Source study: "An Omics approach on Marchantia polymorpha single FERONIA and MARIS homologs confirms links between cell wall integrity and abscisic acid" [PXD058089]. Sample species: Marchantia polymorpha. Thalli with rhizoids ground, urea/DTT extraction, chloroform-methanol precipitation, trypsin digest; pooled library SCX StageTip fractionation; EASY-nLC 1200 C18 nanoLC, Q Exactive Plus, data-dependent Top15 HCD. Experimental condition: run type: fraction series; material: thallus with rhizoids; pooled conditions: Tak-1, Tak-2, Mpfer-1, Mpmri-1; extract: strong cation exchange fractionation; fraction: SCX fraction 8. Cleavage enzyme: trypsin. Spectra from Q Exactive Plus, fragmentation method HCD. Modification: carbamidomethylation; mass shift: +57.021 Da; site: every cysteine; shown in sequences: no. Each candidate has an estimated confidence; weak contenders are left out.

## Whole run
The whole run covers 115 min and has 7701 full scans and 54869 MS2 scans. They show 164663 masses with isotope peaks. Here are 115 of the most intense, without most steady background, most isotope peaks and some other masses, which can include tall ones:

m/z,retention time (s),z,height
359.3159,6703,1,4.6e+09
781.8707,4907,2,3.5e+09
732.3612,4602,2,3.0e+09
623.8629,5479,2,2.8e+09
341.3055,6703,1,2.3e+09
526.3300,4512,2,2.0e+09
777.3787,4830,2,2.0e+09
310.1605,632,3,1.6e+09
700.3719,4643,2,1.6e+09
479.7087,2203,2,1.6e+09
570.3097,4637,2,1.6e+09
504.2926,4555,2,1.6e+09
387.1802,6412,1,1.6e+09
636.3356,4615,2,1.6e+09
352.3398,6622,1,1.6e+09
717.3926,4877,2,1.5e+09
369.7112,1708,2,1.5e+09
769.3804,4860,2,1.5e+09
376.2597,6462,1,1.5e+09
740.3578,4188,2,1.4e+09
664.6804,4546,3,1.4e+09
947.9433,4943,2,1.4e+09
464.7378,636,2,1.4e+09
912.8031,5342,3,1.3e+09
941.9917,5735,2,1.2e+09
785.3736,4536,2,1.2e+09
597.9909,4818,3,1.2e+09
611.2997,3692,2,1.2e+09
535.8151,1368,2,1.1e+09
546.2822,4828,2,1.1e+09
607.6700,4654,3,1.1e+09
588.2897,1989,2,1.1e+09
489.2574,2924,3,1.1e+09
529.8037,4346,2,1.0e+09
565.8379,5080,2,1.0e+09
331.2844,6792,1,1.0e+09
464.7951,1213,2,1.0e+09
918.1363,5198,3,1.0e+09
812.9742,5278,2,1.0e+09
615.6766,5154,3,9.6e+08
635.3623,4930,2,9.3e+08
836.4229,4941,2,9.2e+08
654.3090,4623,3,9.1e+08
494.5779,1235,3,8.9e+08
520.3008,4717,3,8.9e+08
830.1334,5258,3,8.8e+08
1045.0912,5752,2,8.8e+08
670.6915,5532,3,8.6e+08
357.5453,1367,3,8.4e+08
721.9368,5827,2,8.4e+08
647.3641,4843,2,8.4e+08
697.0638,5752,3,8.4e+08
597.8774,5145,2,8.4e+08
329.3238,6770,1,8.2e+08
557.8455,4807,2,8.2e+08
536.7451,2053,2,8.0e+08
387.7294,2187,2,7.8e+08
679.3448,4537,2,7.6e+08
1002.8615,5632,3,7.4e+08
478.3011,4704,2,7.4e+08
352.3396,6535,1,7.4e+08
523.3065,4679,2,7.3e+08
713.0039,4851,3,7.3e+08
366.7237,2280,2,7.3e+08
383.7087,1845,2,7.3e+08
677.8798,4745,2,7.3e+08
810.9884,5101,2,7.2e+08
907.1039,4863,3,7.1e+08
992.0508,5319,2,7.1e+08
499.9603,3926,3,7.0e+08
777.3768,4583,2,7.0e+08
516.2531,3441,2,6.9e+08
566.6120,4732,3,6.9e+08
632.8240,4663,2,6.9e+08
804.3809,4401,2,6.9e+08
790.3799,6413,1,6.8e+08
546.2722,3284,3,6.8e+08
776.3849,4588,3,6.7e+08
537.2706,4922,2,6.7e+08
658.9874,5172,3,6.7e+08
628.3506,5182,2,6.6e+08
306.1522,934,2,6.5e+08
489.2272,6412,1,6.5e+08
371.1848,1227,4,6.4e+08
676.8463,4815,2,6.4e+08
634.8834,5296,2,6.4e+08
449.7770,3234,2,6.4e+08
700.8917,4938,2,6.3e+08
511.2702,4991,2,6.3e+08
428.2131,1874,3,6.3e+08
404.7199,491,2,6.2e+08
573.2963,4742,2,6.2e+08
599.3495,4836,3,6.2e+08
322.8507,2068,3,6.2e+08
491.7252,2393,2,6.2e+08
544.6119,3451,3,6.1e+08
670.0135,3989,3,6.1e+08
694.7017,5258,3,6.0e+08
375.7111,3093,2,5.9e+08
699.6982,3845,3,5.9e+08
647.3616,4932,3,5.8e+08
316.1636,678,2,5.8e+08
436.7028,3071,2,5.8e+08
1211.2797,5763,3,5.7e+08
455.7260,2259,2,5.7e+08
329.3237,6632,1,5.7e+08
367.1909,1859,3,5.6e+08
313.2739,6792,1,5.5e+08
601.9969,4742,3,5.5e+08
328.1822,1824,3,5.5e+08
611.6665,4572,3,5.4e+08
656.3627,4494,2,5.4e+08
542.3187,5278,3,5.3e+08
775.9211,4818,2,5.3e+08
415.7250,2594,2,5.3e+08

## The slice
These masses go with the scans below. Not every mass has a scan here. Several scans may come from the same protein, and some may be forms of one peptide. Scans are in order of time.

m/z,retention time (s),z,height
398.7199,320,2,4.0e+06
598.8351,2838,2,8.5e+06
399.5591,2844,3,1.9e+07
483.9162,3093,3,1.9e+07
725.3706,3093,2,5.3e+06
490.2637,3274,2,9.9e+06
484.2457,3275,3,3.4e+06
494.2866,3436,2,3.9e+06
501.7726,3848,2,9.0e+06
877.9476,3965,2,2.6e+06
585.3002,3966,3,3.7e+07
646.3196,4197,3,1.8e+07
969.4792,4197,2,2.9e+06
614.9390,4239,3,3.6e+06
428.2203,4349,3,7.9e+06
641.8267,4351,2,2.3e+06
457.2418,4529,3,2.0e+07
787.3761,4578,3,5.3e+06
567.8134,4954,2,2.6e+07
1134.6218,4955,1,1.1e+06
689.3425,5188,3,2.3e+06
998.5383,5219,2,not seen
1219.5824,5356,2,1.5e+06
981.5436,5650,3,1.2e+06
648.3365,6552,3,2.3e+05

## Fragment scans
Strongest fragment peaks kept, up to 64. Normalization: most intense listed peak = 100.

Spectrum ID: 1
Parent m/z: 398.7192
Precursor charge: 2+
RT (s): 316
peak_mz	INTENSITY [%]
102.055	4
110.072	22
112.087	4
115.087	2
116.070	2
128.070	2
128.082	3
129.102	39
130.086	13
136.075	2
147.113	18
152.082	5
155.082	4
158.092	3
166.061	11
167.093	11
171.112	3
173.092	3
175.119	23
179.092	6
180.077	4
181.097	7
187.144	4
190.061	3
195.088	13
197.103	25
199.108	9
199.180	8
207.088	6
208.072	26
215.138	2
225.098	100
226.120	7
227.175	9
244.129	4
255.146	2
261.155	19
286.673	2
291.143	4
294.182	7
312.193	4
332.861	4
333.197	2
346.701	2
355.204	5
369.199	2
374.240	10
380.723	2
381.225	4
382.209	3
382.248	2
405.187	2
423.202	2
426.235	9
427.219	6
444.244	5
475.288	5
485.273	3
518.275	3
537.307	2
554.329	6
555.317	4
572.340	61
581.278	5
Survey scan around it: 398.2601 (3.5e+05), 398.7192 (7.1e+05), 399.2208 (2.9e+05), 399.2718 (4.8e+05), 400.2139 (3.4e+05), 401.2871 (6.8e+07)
Assigned peaks: y1 147.113 | y2 261.155 | y3 374.240 | y4 475.288 | y5 572.340 | y5(2+) 286.673 | y6(2+) 355.204 | b2 225.098 | b4 423.202 | y1-18 129.102 | y1-17 130.086 | y2-17 244.129 | y5-18 554.329 | y5-17 555.317 | b2-18 207.088 | b4-18 405.187 | b5-18 518.275 | a2 197.103 | PT-28 internal 171.112 | PT-18 internal 181.097 | PT internal 199.108 | PTIN internal 426.235 | imm(H) 110.072
Peptide: SHPTINK
Match probability: 99%
Probably co-isolated: ITPDGHR, 2+, precursor 398.21. Ions: y1 175.119 | b2 215.138 | b3 312.193 | y3 369.199 | b4 427.219 | y5 581.278

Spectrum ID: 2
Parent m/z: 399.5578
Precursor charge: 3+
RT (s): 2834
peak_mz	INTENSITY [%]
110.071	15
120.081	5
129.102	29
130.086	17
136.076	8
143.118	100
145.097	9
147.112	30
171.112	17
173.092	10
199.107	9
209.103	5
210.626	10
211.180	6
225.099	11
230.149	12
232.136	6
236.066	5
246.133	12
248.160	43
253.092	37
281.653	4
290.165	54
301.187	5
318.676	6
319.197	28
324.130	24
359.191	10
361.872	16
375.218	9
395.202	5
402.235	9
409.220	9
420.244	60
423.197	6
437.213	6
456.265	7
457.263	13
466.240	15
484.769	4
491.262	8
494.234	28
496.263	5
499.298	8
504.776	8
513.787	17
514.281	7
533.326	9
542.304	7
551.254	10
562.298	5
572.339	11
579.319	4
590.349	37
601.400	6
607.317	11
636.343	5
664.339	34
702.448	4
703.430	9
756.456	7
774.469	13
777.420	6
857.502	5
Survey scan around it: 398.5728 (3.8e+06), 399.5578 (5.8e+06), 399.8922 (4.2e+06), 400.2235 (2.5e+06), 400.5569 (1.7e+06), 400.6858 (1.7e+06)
Assigned peaks: y1 147.112 | y2 248.160 | y3 319.197 | y4 420.244 | y4(2+) 210.626 | y5 533.326 | y6 590.349 | y7 703.430 | y8 774.469 | y9(2+) 456.265 | b2 171.112 | b4 423.197 | b5 494.234 | b6 607.317 | b7 664.339 | b8 777.420 | y1-18 129.102 | y1-17 130.086 | y2-18 230.149 | y3-18 301.187 | y4-18 402.235 | y6-18 572.339 | y8-18 756.456 | y10-18(2+) 504.776 | a2 143.118 | a4 395.202 | a5 466.240 | a6 579.319 | a7 636.343 | TA-28 internal 145.097 | TA internal 173.092 | HA internal 209.103 | DH-28 internal 225.099 | DH internal 253.092 | DHA internal 324.130 | LDHA internal 437.213 | imm(H) 110.071
Peptide: GLDHAIGLTATK
Match probability: 99%

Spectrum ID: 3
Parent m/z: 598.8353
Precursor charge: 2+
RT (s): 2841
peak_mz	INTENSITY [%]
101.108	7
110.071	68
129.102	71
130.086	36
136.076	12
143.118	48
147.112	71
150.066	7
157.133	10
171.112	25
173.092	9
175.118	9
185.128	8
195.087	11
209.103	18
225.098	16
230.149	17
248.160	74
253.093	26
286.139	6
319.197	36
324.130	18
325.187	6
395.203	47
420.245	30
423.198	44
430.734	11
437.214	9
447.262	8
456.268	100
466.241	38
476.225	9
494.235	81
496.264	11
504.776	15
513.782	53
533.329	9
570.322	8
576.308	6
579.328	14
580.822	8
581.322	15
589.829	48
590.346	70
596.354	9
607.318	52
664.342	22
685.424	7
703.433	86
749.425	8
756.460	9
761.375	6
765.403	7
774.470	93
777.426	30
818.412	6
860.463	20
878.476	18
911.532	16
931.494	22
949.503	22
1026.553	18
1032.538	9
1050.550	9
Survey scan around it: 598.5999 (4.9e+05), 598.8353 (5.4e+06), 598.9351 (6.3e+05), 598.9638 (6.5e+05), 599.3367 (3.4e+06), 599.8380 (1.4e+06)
The same neutral mass as scan 2, in a different charge state and at about the same time. Shared peaks include scan 2's y2, y3, y4, y5, y6, y7, y8 and y9(2+).
Assigned peaks: y1 147.112 | y2 248.160 | y3 319.197 | y4 420.245 | y5 533.329 | y6 590.346 | y7 703.433 | y8 774.470 | y9 911.532 | y9(2+) 456.268 | y10 1026.553 | y10(2+) 513.782 | y11(2+) 570.322 | b2 171.112 | b3 286.139 | b4 423.198 | b5 494.235 | b6 607.318 | b7 664.342 | b8 777.426 | b9 878.476 | b10 949.503 | b11 1050.550 | y1-18 129.102 | y1-17 130.086 | y2-18 230.149 | y7-18 685.424 | y8-18 756.460 | y9-18(2+) 447.262 | y10-18(2+) 504.776 | b5-18 476.225 | b9-18 860.463 | b9-18(2+) 430.734 | b10-18 931.494 | b11-18 1032.538 | a2 143.118 | a4 395.203 | a5 466.241 | a8 749.425 | parent-18(2+) 589.829 | AI-28 internal 157.133 | TA internal 173.092 | AI internal 185.128 | HA internal 209.103 | DH-28 internal 225.098 | DH internal 253.093 | DHA internal 324.130 | LDHA internal 437.214 | imm(K) 101.108 | imm(H) 110.071
Peptide: GLDHAIGLTATK
Match probability: 99%

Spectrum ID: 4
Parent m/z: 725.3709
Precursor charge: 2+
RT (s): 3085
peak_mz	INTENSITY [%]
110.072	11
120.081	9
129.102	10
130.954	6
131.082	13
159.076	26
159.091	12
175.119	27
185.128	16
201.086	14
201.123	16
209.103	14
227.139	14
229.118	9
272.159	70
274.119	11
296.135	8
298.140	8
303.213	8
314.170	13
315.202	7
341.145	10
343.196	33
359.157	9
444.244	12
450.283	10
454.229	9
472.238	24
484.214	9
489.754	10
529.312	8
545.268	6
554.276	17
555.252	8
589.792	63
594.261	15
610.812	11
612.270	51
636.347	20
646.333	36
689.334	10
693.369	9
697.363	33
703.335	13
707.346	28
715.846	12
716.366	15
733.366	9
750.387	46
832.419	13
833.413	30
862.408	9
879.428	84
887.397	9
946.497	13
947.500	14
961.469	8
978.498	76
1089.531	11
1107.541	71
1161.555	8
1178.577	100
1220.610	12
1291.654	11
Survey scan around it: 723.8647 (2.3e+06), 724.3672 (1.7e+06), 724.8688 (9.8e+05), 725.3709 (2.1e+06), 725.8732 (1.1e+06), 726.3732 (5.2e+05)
Assigned peaks: y1 175.119 | y2 303.213 | y3 450.283 | y5 636.347 | y6 750.387 | y7 879.428 | y8 978.498 | y8(2+) 489.754 | y9 1107.541 | y9(2+) 554.276 | y10 1178.577 | y10(2+) 589.792 | y11 1291.654 | y11(2+) 646.333 | b2 159.076 | b3 272.159 | b4 343.196 | b5 472.238 | y6-17 733.366 | y7-17 862.408 | y8-17 961.469 | y9-18 1089.531 | y9-18(2+) 545.268 | y10-17 1161.555 | b5-18 454.229 | a2 131.082 | a4 315.202 | a5 444.244 | parent-18(2+) 716.366 | AI internal 185.128 | AE internal 201.086 | EV-28 internal 201.123 | EV internal 229.118 | IAE internal 314.170 | imm(F) 120.081
Peptide: SAIAEVENGEFKR
Match probability: 99%

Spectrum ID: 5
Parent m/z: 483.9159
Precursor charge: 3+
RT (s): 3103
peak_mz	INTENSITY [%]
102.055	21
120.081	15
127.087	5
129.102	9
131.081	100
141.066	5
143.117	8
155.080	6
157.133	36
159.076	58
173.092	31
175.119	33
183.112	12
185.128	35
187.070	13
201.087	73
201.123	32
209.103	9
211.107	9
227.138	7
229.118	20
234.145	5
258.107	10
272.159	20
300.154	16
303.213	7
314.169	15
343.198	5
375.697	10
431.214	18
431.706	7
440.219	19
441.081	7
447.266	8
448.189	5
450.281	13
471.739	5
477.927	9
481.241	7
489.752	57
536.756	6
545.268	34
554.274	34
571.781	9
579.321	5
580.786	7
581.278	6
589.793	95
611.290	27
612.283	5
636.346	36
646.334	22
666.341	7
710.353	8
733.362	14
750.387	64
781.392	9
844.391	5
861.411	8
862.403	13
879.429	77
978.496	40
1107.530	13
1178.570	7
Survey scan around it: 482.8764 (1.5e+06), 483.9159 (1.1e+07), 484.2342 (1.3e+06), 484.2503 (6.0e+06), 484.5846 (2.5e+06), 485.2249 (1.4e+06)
Same neutral mass as scan 4, at another charge and at about the same time. Shared peaks include scan 4's y7, y8, y8(2+), y9, y9(2+), y10, y10(2+) and y11(2+).
Assigned peaks: y1 175.119 | y2 303.213 | y3 450.281 | y4 579.321 | y5 636.346 | y6 750.387 | y6(2+) 375.697 | y7 879.429 | y7(2+) 440.219 | y8 978.496 | y8(2+) 489.752 | y9 1107.530 | y9(2+) 554.274 | y10 1178.570 | y10(2+) 589.793 | y11(2+) 646.334 | b2 159.076 | b3 272.159 | b4 343.198 | y6-17 733.362 | y7-18 861.411 | y7-17 862.403 | y7-18(2+) 431.214 | y7-17(2+) 431.706 | y8-17(2+) 481.241 | y9-18(2+) 545.268 | y10-18(2+) 580.786 | y10-17(2+) 581.278 | b2-18 141.066 | a2 131.081 | AI-28 internal 157.133 | AE-28 internal 173.092 | AI internal 185.128 | GE internal 187.070 | AE internal 201.087 | EV-28 internal 201.123 | EV-18 internal 211.107 | EV internal 229.118 | AEV internal 300.154 | IAE internal 314.169 | imm(E) 102.055 | imm(F) 120.081
Peptide: SAIAEVENGEFKR
Match probability: 99%

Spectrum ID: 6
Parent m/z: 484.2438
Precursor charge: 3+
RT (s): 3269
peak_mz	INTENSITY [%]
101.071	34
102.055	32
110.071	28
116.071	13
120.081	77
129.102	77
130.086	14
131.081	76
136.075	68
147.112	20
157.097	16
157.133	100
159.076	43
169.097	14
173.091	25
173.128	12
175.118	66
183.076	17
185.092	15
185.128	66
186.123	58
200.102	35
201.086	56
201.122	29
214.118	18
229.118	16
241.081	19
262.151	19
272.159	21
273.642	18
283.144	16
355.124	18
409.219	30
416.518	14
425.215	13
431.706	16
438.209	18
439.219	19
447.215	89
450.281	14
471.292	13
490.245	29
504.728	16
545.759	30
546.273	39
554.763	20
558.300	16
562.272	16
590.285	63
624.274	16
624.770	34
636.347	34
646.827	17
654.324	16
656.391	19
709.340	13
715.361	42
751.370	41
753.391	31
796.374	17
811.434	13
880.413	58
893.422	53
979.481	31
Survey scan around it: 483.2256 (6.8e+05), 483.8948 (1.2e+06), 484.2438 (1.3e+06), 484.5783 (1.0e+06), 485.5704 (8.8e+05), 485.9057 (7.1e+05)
Against scan 4, the neutral mass is about 0.98 Da heavier. The peaks in common include scan 4's b2, b3, y1, y3 and y5. Moved by the same mass, divided by the ion's charge: that scan's y6 to 751.370, y7 to 880.413, y8 to 979.481, y8(2+) to 490.245, y9(2+) to 554.763.
Assigned peaks: y1 175.118 | y3 450.281 | y5 636.347 | y6 751.370 | y7 880.413 | y8 979.481 | y8(2+) 490.245 | y9(2+) 554.763 | y10(2+) 590.285 | y11(2+) 646.827 | b2 159.076 | b3 272.159 | y7-18(2+) 431.706 | y9-18(2+) 545.759 | a2 131.081 | imm(E) 102.055 | imm(F) 120.081
Peptide: SAIAEVEN[Deamidated]GEFKR
Match probability: 99%

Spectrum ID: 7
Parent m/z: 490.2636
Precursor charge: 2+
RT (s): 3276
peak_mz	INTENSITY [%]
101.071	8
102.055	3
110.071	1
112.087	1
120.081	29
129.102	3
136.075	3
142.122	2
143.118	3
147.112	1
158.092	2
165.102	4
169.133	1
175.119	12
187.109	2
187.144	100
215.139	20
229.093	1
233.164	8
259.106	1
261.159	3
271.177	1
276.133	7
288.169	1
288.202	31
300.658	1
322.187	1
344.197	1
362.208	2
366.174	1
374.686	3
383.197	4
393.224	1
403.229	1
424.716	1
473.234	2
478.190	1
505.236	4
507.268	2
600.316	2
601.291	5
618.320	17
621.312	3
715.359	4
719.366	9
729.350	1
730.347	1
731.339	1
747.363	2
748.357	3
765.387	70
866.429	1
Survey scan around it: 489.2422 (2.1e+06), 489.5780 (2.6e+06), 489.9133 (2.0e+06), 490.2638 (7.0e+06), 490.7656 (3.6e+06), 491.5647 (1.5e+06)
Assigned peaks: y1 175.119 | y2 288.202 | y3 403.229 | y5 618.320 | y6 765.387 | y6(2+) 383.197 | b2 215.139 | b3 362.208 | y1-17 158.092 | y2-17 271.177 | y5-17 601.291 | y5-18(2+) 300.658 | y6-17 748.357 | y6-17(2+) 374.686 | b3-18 344.197 | b4-17 473.234 | a2 187.144 | IF-28 internal 233.164 | IF internal 261.159 | FQ internal 276.133 | FQSD internal 478.190 | imm(Q) 101.071 | imm(R-17) 112.087 | imm(F) 120.081
Peptide: TIFQSDLR
Match probability: 99%

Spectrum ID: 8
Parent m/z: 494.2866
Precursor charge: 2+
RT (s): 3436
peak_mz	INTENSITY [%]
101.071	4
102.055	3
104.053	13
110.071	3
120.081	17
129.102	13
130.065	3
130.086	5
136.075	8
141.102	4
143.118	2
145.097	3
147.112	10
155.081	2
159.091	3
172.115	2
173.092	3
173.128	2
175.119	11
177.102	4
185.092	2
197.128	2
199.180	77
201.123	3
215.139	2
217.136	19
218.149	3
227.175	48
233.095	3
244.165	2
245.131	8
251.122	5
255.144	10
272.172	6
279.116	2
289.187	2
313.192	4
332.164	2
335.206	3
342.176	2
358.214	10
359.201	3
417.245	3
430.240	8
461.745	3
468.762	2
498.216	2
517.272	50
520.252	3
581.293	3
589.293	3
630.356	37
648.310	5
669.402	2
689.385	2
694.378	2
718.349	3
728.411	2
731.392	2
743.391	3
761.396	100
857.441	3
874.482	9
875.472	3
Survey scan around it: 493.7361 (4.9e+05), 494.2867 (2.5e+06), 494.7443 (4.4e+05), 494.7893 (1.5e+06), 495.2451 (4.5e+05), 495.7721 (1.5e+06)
Assigned peaks: y1 175.119 | y2 272.172 | y3 359.201 | y4 430.240 | y5 517.272 | y6 630.356 | y7 761.396 | y8 874.482 | b2 227.175 | b3 358.214 | y2-17 255.144 | y3-17 342.176 | y7-18 743.391 | a2 199.180 | IS-28 internal 173.128 | SP internal 185.092 | IS internal 201.123 | IM-28 internal 217.136 | IM internal 245.131 | MIS internal 332.164 | imm(M) 104.053
Peptide: IIMISASPR
Match probability: 99%

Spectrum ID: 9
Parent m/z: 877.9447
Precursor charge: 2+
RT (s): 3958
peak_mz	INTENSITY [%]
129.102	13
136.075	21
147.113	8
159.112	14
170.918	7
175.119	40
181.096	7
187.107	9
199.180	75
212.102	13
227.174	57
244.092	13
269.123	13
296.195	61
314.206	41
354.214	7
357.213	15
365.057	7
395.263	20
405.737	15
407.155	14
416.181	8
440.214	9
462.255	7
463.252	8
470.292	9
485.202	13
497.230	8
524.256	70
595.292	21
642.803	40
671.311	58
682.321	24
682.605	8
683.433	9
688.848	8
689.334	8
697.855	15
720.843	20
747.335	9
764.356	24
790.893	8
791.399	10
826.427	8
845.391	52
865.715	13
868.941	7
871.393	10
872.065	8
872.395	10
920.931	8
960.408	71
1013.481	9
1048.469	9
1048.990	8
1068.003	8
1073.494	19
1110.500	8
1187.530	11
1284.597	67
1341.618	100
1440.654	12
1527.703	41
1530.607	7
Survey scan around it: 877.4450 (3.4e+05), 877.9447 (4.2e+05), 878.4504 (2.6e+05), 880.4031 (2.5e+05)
Assigned peaks: y1 175.119 | y4 524.256 | y5 595.292 | y6 682.321 | y7 845.391 | y8 960.408 | y9 1073.494 | y10 1187.530 | y11 1284.597 | y11(2+) 642.803 | y12 1341.618 | y12(2+) 671.311 | y13(2+) 720.843 | y14 1527.703 | y14(2+) 764.356 | b2 227.174 | b3 314.206 | b5 470.292 | b3-18 296.195 | b4-18 395.263 | a2 199.180 | parent-17(2+) 868.941 | SV-28 internal 159.112 | SV internal 187.107 | PN internal 212.102 | GPN internal 269.123 | ISVG internal 357.213 | PNID internal 440.214 | imm(Y) 136.075
Peptide: IISVGPNIDYSAPHDR picked at isotope +1
Match probability: 99%

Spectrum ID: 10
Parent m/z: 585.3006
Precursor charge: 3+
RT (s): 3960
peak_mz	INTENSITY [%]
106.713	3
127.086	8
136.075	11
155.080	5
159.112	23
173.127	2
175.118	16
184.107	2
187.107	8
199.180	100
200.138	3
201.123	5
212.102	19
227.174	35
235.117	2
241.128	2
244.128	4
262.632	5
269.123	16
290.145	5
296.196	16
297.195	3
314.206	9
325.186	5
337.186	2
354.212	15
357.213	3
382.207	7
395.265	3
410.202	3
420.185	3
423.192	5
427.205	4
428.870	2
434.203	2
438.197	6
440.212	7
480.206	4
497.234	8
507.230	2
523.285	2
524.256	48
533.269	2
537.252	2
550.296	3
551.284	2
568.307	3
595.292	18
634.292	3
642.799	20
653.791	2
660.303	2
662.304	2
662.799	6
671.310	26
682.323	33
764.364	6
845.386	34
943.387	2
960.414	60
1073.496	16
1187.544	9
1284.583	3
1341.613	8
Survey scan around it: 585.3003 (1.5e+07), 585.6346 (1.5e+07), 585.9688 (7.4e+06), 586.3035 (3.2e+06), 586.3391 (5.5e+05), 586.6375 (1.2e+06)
Assigned peaks: y1 175.118 | y2 290.145 | y3 427.205 | y4 524.256 | y4(2+) 262.632 | y5 595.292 | y6 682.323 | y7 845.386 | y7(2+) 423.192 | y8 960.414 | y9 1073.496 | y9(2+) 537.252 | y10 1187.544 | y11 1284.583 | y11(2+) 642.799 | y12 1341.613 | y12(2+) 671.310 | y14(2+) 764.364 | b2 227.174 | b3 314.206 | y4-17 507.230 | y8-17 943.387 | y11-17(2+) 634.292 | y12-18(2+) 662.304 | y12-17(2+) 662.799 | b3-18 296.196 | b4-18 395.265 | a2 199.180 | GP-28 internal 127.086 | GP internal 155.080 | SV-28 internal 159.112 | IS-28 internal 173.127 | PN-28 internal 184.107 | SV internal 187.107 | IS internal 201.123 | PN internal 212.102 | PH internal 235.117 | SVG internal 244.128 | GPN internal 269.123 | PNI internal 325.186 | ISVG internal 357.213 | GPNI internal 382.207 | PNID internal 440.212 | imm(Y) 136.075
Peptide: IISVGPNIDYSAPHDR
Match probability: 99%

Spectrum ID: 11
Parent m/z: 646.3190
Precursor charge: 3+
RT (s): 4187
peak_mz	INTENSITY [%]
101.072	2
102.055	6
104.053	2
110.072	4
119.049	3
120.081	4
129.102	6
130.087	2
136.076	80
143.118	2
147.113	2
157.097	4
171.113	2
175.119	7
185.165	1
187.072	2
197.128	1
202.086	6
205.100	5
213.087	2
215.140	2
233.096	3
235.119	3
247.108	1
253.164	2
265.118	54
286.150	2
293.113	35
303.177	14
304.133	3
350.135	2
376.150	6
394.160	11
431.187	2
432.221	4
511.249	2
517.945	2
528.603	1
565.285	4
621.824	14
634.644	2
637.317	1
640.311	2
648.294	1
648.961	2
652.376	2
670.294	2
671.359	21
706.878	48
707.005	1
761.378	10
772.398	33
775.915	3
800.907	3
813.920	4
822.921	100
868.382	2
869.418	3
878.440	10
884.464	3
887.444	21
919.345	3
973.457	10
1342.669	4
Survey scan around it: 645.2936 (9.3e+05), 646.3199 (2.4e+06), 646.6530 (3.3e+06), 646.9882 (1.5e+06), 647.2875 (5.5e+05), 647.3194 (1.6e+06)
Assigned peaks: y1 175.119 | y2 303.177 | y3 432.221 | y5 648.294 | y6 761.378 | y8 973.457 | y9(2+) 565.285 | y10(2+) 621.824 | y11(2+) 671.359 | y12(2+) 706.878 | y13(2+) 772.398 | y14(2+) 822.921 | y15(2+) 887.444 | b2 293.113 | b3 394.160 | y2-17 286.150 | y14-18(2+) 813.920 | y15-18(2+) 878.440 | b3-18 376.150 | a2 265.118 | parent-18(3+) 640.311 | AV-28 internal 143.118 | AV internal 171.113 | TM-28 internal 205.100 | PD internal 213.087 | TM internal 233.096 | TMA internal 304.133 | imm(Q) 101.072 | imm(E) 102.055 | imm(M) 104.053 | imm(Y) 136.076
Peptide: YETMAVLRPDISEEQR
Match probability: 99%

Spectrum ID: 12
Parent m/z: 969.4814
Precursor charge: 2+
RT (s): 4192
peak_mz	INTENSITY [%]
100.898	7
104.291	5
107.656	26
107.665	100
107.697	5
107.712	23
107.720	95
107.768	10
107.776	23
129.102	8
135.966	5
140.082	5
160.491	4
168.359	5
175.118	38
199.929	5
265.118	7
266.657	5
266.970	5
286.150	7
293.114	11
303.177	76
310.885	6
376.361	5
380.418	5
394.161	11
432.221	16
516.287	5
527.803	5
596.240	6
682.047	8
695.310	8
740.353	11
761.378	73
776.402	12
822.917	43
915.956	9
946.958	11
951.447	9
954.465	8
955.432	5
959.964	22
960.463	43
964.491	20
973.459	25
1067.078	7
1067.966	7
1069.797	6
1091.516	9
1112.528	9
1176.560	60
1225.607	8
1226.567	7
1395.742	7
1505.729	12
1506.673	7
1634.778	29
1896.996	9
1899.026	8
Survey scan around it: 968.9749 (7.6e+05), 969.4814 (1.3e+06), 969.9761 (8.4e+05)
Assigned peaks: y1 175.118 | y2 303.177 | y3 432.221 | y6 761.378 | y8 973.459 | y14(2+) 822.917 | b2 293.114 | b3 394.161 | b5 596.240 | b6 695.310 | b8 964.491 | b10 1176.560 | b13 1505.729 | b14 1634.778 | y2-17 286.150 | y9-17 1112.528 | y10-17 1225.607 | a2 265.118 | parent-18(2+) 959.964 | parent-17(2+) 960.463
Peptide: YETMAVLRPDISEEQR picked at isotope +1
Match probability: 99%

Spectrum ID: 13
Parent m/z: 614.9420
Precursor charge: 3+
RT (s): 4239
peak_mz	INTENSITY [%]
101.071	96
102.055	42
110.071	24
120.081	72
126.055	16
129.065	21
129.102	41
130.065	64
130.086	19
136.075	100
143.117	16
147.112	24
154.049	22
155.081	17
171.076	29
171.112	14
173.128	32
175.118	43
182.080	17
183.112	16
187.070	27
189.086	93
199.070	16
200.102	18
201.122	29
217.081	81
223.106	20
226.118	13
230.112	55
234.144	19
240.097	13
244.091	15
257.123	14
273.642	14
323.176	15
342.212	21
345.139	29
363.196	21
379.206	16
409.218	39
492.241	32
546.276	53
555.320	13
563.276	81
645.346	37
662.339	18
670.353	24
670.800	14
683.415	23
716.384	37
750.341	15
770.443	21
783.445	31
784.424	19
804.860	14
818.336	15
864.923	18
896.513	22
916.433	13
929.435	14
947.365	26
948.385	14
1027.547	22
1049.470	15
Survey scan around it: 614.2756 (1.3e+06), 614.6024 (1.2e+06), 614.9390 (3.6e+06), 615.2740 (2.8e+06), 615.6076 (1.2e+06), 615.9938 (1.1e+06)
Assigned peaks: nothing assigned
Peptide: unidentified

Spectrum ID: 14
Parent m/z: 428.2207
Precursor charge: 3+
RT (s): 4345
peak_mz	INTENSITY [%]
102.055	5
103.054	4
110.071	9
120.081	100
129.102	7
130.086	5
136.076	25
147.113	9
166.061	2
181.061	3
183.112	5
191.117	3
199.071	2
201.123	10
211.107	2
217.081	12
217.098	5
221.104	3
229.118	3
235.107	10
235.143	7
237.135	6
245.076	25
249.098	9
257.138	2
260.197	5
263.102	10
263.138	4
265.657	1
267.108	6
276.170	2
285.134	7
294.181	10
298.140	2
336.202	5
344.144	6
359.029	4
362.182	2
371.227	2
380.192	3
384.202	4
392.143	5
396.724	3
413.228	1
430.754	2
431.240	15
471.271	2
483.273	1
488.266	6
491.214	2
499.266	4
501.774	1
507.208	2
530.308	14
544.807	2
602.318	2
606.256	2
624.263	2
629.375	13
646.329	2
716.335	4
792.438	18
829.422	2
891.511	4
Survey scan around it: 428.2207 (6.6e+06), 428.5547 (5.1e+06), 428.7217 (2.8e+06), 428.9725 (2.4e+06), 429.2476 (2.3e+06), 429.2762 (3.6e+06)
Assigned peaks: y1 147.113 | y2 294.181 | y3 431.240 | y4 530.308 | y4(2+) 265.657 | y5 629.375 | y6 792.438 | y6(2+) 396.724 | y7 891.511 | b2 263.102 | b3 392.143 | b4 491.214 | y1-18 129.102 | y1-17 130.086 | y2-18 276.170 | y3-18 413.228 | y8-18(2+) 501.774 | a2 235.107 | EV-28 internal 201.123 | EV-18 internal 211.107 | DE-28 internal 217.081 | EV internal 229.118 | VY-28 internal 235.143 | VH internal 237.135 | DE internal 245.076 | HF-28 internal 257.138 | VY internal 263.138 | HF internal 285.134 | VVH internal 336.202 | DEV internal 344.144 | VHF internal 384.202 | VVHF internal 483.273 | YVVH internal 499.266 | DEVY internal 507.208 | imm(E) 102.055 | imm(H) 110.071 | imm(F) 120.081 | imm(Y) 136.076
Peptide: FDEVYVVHFK
Match probability: 99%

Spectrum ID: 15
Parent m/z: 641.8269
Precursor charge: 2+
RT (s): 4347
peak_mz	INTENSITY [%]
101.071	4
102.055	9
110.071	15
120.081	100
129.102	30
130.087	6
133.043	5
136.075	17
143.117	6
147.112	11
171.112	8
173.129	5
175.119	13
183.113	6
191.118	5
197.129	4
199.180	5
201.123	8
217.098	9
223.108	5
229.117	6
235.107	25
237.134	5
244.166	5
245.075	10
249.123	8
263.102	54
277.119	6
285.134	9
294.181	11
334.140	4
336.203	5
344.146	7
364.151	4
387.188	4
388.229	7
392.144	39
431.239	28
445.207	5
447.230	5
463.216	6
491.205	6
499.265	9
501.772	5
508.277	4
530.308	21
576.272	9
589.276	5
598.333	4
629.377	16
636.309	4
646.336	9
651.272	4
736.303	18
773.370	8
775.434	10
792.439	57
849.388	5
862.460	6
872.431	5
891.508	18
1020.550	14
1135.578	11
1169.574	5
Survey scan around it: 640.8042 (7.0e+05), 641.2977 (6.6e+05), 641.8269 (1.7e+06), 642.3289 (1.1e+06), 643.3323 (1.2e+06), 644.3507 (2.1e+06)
The same neutral mass as scan 14, at another charge and at about the same time. Recurring here: scan 14's b3, y1, y2, y3, y4, y5, y6 and y7.
Assigned peaks: y1 147.112 | y2 294.181 | y3 431.239 | y4 530.308 | y5 629.377 | y6 792.439 | y7 891.508 | y8 1020.550 | y9 1135.578 | b2 263.102 | b3 392.144 | y1-18 129.102 | y1-17 130.087 | y8-18(2+) 501.772 | a2 235.107 | a3 364.151 | EV-28 internal 201.123 | EV internal 229.117 | VH internal 237.134 | DE internal 245.075 | HF internal 285.134 | VVH internal 336.203 | DEV internal 344.146 | YVVH internal 499.265 | imm(E) 102.055 | imm(H) 110.071 | imm(F) 120.081 | imm(Y) 136.075
Peptide: FDEVYVVHFK
Match probability: 99%

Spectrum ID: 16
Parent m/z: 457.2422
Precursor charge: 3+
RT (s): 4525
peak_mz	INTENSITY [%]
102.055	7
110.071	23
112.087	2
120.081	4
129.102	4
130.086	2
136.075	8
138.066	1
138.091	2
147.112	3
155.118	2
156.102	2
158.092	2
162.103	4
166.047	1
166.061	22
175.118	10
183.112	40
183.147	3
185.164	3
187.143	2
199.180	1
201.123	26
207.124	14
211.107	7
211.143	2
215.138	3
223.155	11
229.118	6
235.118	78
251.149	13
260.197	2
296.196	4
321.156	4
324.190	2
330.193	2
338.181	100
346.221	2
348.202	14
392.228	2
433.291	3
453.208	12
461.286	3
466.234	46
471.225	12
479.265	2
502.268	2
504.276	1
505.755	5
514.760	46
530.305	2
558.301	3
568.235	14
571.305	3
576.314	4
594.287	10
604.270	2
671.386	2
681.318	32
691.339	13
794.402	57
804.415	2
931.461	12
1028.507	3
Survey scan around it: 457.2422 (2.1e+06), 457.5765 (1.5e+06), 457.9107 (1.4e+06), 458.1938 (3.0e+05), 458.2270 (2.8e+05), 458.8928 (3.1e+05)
Assigned peaks: y1 175.118 | y2 338.181 | y3 453.208 | y4 568.235 | y5 681.318 | y6 794.402 | y7 931.461 | y7(2+) 466.234 | y8 1028.507 | y8(2+) 514.760 | y9(2+) 571.305 | b2 229.118 | b5 576.314 | y1-17 158.092 | y2-17 321.156 | y8-18(2+) 505.755 | b2-18 211.107 | b3-18 324.190 | b5-18 558.301 | b6-18 671.386 | a1 102.055 | a2 201.123 | PH-28 internal 207.124 | IP internal 211.143 | HL-28 internal 223.155 | PH internal 235.118 | HL internal 251.149 | IPH internal 348.202 | IPHL internal 461.286 | PHLLDD internal 691.339 | imm(H) 110.071 | imm(R-17) 112.087 | imm(Y) 136.075
Peptide: EVIPHLLDDYR
Match probability: 99%

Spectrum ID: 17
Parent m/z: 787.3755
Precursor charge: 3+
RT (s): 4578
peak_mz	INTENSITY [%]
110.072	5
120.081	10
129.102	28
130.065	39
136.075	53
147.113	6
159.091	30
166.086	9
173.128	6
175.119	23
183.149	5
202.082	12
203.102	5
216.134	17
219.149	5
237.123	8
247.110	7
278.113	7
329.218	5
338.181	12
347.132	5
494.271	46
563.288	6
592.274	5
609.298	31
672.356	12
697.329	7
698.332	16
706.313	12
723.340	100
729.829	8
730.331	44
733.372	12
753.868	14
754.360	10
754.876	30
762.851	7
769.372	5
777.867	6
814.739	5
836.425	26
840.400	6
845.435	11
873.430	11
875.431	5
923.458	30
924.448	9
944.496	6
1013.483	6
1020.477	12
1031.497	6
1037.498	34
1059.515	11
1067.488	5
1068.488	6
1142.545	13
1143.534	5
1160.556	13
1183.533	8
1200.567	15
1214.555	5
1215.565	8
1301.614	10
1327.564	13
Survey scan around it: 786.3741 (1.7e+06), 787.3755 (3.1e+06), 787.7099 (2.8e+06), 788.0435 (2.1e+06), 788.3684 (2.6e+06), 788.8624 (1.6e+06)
Assigned peaks: y1 175.119 | y2 338.181 | y4 494.271 | y5 609.298 | y6 723.340 | y7 836.425 | y8 923.458 | y9 1037.498 | y10 1200.567 | y11 1301.614 | b2 216.134 | b3 329.218 | b6 672.356 | b8 873.430 | b9 1059.515 | b10 1160.556 | b13(2+) 762.851 | y5-17 592.274 | y6-17 706.313 | y9-17 1020.477 | y10-17 1183.533 | b7-17 769.372 | b10-18 1142.545 | b10-17 1143.534 | a8 845.435 | NS internal 202.082 | YN internal 278.113 | imm(Y) 136.075 | imm(W) 159.091
Peptide: SKIDEVNSWTYNSINN[Deamidated]GVYR
Match probability: 99%

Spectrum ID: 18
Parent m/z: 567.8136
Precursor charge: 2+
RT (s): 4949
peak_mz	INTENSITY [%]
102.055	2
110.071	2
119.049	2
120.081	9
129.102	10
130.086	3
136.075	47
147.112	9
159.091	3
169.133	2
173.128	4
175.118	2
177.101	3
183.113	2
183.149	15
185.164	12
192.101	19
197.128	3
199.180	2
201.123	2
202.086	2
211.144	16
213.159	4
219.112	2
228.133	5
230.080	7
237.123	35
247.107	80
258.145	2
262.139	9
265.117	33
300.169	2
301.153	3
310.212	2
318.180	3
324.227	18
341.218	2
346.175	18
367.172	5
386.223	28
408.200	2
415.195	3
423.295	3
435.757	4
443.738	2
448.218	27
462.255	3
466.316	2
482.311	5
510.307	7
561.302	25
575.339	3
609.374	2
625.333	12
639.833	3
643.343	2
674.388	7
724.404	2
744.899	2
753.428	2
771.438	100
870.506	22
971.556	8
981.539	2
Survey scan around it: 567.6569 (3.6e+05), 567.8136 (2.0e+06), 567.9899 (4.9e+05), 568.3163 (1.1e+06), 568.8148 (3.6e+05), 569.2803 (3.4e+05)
Assigned peaks: y1 147.112 | y2 262.139 | y3 448.218 | y4 561.302 | y5 674.388 | y6 771.438 | y6(2+) 386.223 | y7 870.506 | y7(2+) 435.757 | y8 971.556 | b2 265.117 | y1-18 129.102 | y1-17 130.086 | y6-18 753.428 | b2-18 247.107 | b3-18 346.175 | a2 237.123 | VP-28 internal 169.133 | TV-28 internal 173.128 | TV-18 internal 183.113 | PI-28 internal 183.149 | VP internal 197.128 | TV internal 201.123 | PI internal 211.144 | LW internal 300.169 | VPI internal 310.212 | PIL internal 324.227 | LWD internal 415.195 | VPIL internal 423.295 | PILW internal 510.307 | PILWD internal 625.333 | imm(Y) 136.075 | imm(W) 159.091
Peptide: YTVPILWDK
Match probability: 99%

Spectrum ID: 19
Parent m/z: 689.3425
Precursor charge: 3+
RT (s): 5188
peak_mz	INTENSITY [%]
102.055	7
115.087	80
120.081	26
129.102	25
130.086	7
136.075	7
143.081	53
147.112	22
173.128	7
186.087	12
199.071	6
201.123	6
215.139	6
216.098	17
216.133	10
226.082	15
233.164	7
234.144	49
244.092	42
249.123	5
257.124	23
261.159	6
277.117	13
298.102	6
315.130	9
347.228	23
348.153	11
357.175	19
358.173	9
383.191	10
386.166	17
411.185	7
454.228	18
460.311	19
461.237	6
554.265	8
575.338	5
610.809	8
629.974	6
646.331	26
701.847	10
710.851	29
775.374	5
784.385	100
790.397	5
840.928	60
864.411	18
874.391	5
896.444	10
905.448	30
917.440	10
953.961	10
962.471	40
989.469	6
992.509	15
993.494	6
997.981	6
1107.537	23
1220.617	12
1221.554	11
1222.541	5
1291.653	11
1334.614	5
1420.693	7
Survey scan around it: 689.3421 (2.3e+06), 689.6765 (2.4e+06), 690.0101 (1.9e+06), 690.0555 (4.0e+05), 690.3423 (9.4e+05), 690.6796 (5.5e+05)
Assigned peaks: y1 147.112 | y2 234.144 | y3 347.228 | y4 460.311 | y5 575.338 | y7 864.411 | y8 992.509 | y9 1107.537 | y9(2+) 554.265 | y10 1220.617 | y10(2+) 610.809 | y11 1291.653 | y12 1420.693 | y12(2+) 710.851 | y13(2+) 784.385 | y14(2+) 840.928 | y15(2+) 905.448 | y16(2+) 962.471 | y17(2+) 997.981 | b2 143.081 | b3 257.124 | b4 386.166 | y1-18 129.102 | y1-17 130.086 | y2-18 216.133 | y12-18(2+) 701.847 | y15-18(2+) 896.444 | y16-17(2+) 953.961 | y17-17(2+) 989.469 | a2 115.087 | a4 358.173 | LS-28 internal 173.128 | AN internal 186.087 | LS internal 201.123 | NE-28 internal 216.098 | NE-18 internal 226.082 | LF-28 internal 233.164 | NE internal 244.092 | FE-28 internal 249.123 | LF internal 261.159 | FE internal 277.117 | ANE internal 315.130 | FEA internal 348.153 | NEL internal 357.175 | LFEA internal 461.237 | imm(E) 102.055 | imm(F) 120.081
Peptide: AANELFEALDKCEDILSK
Match probability: 99%

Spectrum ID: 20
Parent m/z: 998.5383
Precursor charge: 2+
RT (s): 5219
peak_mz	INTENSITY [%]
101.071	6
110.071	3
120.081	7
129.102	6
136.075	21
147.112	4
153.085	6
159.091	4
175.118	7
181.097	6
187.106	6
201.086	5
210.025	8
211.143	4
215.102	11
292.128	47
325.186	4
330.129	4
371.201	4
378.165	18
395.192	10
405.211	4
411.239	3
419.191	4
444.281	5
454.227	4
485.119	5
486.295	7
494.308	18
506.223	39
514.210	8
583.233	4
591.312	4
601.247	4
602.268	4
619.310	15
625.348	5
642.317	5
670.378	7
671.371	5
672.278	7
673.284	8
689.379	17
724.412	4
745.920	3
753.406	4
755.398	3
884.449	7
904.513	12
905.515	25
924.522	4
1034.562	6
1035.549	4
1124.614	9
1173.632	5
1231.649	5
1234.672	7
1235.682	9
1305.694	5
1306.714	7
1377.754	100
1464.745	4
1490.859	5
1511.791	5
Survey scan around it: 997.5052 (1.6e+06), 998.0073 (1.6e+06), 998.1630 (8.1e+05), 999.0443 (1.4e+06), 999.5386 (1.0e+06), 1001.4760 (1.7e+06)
Assigned peaks: y1 147.112 | y4 494.308 | y5 625.348 | y6 724.412 | y8 924.522 | y10 1124.614 | y13 1377.754 | y13(2+) 689.379 | y14(2+) 745.920 | b2 215.102 | b3 378.165 | b4 506.223 | b5 619.310 | y1-18 129.102 | y9-18 1035.549 | a2 187.106 | a5 591.312 | AE internal 201.086 | IP internal 211.143 | YQ internal 292.128 | PGVA internal 325.186 | YQI internal 405.211 | PGVAE internal 454.227 | imm(Q) 101.071 | imm(H) 110.071 | imm(Y) 136.075
Peptide: DVYQIPGVAETVVMPHIK
Match probability: 90%

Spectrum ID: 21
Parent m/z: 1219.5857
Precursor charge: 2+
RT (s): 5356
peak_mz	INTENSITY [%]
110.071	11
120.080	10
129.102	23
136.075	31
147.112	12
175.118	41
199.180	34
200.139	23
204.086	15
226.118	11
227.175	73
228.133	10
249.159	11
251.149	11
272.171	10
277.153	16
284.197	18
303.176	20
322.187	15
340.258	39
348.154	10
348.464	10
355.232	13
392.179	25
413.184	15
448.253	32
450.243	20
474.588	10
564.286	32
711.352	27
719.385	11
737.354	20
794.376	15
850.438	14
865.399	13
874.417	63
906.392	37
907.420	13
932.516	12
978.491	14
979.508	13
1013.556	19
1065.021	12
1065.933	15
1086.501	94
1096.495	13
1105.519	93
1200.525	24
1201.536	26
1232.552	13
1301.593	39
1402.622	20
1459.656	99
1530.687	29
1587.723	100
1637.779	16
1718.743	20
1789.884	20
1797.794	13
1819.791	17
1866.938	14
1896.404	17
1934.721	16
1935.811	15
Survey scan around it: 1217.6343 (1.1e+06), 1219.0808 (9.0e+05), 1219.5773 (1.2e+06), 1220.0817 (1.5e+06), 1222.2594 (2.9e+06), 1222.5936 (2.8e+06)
Assigned peaks: y1 175.118 | y2 303.176 | y3 450.243 | y4 564.286 | y5 711.352 | y6 874.417 | y8 1086.501 | y9 1200.525 | y10 1301.593 | y11 1402.622 | y12 1459.656 | y13 1530.687 | y14 1587.723 | y14(2+) 794.376 | y15 1718.743 | y16 1819.791 | b2 227.175 | b3 340.258 | b6 719.385 | b7 850.438 | b9 978.491 | a2 199.180 | LY-28 internal 249.159 | LY internal 277.153 | LYD internal 392.179 | imm(F) 120.080 | imm(Y) 136.075 | y9+i 1201.536
Peptide: LILYDTMGAGTTNPDYFNFQR picked at isotope +1
Match probability: 99%

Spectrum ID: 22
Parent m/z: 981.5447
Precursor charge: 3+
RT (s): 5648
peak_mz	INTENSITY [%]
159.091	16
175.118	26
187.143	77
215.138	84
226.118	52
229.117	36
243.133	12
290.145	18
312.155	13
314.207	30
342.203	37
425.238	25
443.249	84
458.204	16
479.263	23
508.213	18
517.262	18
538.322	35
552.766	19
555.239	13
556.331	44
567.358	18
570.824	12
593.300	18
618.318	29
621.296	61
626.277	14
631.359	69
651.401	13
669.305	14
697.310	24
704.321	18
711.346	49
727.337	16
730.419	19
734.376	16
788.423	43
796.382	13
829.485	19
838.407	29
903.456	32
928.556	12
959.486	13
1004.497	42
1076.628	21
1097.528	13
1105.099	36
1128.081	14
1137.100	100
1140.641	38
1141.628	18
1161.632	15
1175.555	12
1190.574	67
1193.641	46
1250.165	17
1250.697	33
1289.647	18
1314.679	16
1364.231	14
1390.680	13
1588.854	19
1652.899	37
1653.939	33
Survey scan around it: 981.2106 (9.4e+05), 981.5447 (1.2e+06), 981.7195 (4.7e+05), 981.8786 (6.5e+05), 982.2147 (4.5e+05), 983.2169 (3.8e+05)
Assigned peaks: y1 175.118 | y5 631.359 | y6 730.419 | y7 829.485 | y8 928.556 | y10 1140.641 | y10(2+) 570.824 | y15 1652.899 | y21(2+) 1137.100 | y22(2+) 1193.641 | y25(2+) 1364.231 | b2 215.138 | b3 314.207 | b4 443.249 | b5 556.331 | y5-64 567.358 | y21-64(2+) 1105.099 | y21-18(2+) 1128.081 | b4-18 425.238 | b5-18 538.322 | b6-18 651.401 | a2 187.143 | PQ internal 226.118 | VE internal 229.117 | EI internal 243.133 | PDV internal 312.155 | IVE internal 342.203 | PTDGH internal 508.213 | PTDGHL internal 621.296
Peptide: TIVEILPTDGHLPQLSSPDVVVPVLM[Oxidation]R picked at isotope +1
Match probability: 85%

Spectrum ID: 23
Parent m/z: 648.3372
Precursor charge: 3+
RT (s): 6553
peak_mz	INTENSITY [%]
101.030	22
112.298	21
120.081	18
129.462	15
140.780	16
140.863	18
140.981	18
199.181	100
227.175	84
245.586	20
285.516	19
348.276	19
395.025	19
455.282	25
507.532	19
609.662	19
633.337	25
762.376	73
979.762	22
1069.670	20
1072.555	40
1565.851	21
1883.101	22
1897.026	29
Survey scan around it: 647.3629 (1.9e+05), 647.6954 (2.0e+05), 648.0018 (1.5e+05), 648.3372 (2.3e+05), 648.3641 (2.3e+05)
Assigned peaks: nothing assigned
Peptide: none found

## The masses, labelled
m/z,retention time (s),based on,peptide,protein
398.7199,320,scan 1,SHPTINK,GST C-terminal domain-containing protein (A0A176VTV8)
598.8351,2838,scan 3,GLDHAIGLTATK,GST C-terminal domain-containing protein (A0A176VTV8)
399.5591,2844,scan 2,GLDHAIGLTATK,GST C-terminal domain-containing protein (A0A176VTV8)
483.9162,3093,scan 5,SAIAEVENGEFKR,GST C-terminal domain-containing protein (A0A176VTV8)
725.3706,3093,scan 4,SAIAEVENGEFKR,GST C-terminal domain-containing protein (A0A176VTV8)
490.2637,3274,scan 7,TIFQSDLR,AB hydrolase-1 domain-containing protein (A0A176VJW5)
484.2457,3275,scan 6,SAIAEVEN[Deamidated]GEFKR,GST C-terminal domain-containing protein (A0A176VTV8)
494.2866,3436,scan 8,IIMISASPR,AB hydrolase-1 domain-containing protein (A0A176VJW5)
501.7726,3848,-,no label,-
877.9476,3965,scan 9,IISVGPNIDYSAPHDR picked at isotope +1,GST C-terminal domain-containing protein (A0A176VTV8)
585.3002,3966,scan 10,IISVGPNIDYSAPHDR,GST C-terminal domain-containing protein (A0A176VTV8)
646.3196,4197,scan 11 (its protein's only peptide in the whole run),YETMAVLRPDISEEQR,Ribosomal protein S6 (A0A176VQB1) (rests on one peptide)
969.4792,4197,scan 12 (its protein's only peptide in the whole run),YETMAVLRPDISEEQR picked at isotope +1,Ribosomal protein S6 (A0A176VQB1) (rests on one peptide)
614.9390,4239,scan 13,no label,-
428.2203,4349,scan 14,FDEVYVVHFK,GST C-terminal domain-containing protein (A0A176VTV8)
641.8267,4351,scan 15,FDEVYVVHFK,GST C-terminal domain-containing protein (A0A176VTV8)
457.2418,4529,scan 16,EVIPHLLDDYR,AB hydrolase-1 domain-containing protein (A0A176VJW5)
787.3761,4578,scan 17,SKIDEVNSWTYNSINN[Deamidated]GVYR,GST C-terminal domain-containing protein (A0A176VTV8)
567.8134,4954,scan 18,YTVPILWDK,GST C-terminal domain-containing protein (A0A176VTV8)
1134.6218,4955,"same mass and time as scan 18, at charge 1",YTVPILWDK,GST C-terminal domain-containing protein (A0A176VTV8)
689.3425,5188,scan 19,AANELFEALDKCEDILSK,GST C-terminal domain-containing protein (A0A176VTV8)
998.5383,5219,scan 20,DVYQIPGVAETVVMPHIK,GST C-terminal domain-containing protein (A0A176VTV8)
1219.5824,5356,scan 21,LILYDTMGAGTTNPDYFNFQR picked at isotope +1,AB hydrolase-1 domain-containing protein (A0A176VJW5)
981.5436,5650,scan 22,TIVEILPTDGHLPQLSSPDVVVPVLM[Oxidation]R picked at isotope +1,AB hydrolase-1 domain-containing protein (A0A176VJW5)
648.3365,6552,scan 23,no label,-

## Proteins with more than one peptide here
- Scans 1, 2, 3, 4, 5, 6, 9, 10, 14, 15, 17, 18, 19 and 20: 9 peptides of GST C-terminal domain-containing protein (AXG93_369s1470, A0A176VTV8). These scans cover residues 56-68, 114-125, 180-188, 227-246, 259-276, 299-308, 326-343, 349-355 and 358-373 of its 381 residues.
- Scans 7, 8, 16, 21 and 22: 5 peptides of AB hydrolase-1 domain-containing protein (AXG93_1817s1020, A0A176VJW5). These scans cover residues 34-65, 114-122, 191-198 and 235-261 of its 267 residues.